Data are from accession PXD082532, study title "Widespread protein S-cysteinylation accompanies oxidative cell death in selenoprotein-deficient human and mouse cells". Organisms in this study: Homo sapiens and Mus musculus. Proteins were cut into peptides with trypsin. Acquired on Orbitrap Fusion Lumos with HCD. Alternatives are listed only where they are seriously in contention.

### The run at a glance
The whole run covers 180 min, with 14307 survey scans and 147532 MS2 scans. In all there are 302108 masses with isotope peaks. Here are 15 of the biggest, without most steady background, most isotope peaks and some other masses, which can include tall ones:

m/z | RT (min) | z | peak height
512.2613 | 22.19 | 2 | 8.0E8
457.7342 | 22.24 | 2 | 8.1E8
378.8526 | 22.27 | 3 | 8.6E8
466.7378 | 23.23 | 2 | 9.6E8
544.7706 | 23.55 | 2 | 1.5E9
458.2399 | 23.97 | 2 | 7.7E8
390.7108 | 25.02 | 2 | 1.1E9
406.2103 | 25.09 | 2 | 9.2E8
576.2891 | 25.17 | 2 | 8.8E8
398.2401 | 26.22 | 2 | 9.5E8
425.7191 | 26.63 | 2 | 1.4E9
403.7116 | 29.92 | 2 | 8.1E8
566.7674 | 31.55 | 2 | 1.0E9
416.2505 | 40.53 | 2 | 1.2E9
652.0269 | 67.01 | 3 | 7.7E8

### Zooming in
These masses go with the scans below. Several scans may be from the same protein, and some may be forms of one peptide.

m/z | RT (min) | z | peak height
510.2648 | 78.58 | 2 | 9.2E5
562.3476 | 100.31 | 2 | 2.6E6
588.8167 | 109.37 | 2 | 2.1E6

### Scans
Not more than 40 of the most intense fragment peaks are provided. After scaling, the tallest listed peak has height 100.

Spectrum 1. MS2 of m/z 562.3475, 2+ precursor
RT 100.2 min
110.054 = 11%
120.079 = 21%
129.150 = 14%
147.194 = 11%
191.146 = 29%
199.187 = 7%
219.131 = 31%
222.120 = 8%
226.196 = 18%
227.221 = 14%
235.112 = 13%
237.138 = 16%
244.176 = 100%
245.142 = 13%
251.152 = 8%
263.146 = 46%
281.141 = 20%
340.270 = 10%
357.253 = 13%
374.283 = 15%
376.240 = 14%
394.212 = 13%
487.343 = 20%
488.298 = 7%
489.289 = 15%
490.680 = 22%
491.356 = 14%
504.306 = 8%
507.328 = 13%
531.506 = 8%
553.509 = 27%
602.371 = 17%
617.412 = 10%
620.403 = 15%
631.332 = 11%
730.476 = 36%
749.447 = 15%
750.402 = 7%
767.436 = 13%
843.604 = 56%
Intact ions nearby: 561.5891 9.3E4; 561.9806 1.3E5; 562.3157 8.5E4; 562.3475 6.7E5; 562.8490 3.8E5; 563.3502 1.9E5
Identified fragments:
- y3, 357.25
- y4, 504.31
- y5, 617.41
- y6, 730.48
- b3, 394.21
- b6, 767.44
- b8++, 489.29
- b4-H2O++, 245.14
- b5-H2O, 602.37
- b6-H2O, 749.45
- immonium F, 120.08
Potential peptides:
1. [Acetyl]-THILLFLPK, 85%
From: Protein disulfide-isomerase (P4HB, P07237, Homo sapiens)

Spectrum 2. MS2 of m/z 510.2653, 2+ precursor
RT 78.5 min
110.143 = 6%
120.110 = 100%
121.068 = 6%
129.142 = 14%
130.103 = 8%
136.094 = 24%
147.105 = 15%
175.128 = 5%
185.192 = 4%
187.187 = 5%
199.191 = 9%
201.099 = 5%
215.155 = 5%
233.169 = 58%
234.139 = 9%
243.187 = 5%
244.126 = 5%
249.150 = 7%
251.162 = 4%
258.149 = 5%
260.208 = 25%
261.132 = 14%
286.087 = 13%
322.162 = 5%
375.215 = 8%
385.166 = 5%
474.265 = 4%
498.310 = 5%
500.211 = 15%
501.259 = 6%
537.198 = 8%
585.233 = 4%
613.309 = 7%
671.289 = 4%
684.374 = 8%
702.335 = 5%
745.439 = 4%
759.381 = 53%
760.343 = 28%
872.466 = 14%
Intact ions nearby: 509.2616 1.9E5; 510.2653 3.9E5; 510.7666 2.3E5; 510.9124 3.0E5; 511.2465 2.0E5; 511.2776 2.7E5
Identified fragments:
- y6, 759.38
- y7, 872.47
- b6, 760.34
- a2, 233.17
Potential peptides:
1. FLGC[Nethylmaleimide]VDIK, 99%
From: 26S proteasome non-ATPase regulatory subunit 13 (PSMD13, Q9UNM6, Homo sapiens)

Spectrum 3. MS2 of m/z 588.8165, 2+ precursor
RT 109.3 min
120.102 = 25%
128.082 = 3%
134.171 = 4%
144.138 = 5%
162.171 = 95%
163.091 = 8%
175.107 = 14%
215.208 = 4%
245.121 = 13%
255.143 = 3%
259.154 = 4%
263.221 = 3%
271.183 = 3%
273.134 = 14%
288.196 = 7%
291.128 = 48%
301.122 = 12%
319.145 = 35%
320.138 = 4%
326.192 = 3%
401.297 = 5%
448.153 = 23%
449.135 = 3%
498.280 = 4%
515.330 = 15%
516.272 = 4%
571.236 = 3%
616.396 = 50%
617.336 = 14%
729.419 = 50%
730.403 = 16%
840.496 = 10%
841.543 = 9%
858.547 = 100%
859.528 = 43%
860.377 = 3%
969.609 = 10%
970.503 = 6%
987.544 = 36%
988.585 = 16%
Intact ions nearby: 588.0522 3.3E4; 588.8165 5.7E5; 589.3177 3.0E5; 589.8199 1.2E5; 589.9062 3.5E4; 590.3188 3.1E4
Identified fragments:
- y2, 288.20
- y3, 401.30
- y4, 515.33
- y5, 616.40
- y8, 987.54
- y2-NH3, 271.18
- y7-H2O, 840.50
- y8-NH3, 970.50
- b2-H2O, 301.12
- a2, 291.13
Potential peptides:
1. [Acetyl]-FEELTNLIR, 85%
From: Eukaryotic translation initiation factor 3 subunit C (EIF3C, Q99613, Homo sapiens) (or a close relative)

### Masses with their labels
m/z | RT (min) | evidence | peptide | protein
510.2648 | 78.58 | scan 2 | FLGC[Nethylmaleimide]VDIK | PSMD13
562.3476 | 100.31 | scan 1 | [Acetyl]-THILLFLPK | P4HB
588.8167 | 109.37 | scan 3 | [Acetyl]-FEELTNLIR | EIF3C (or a close relative)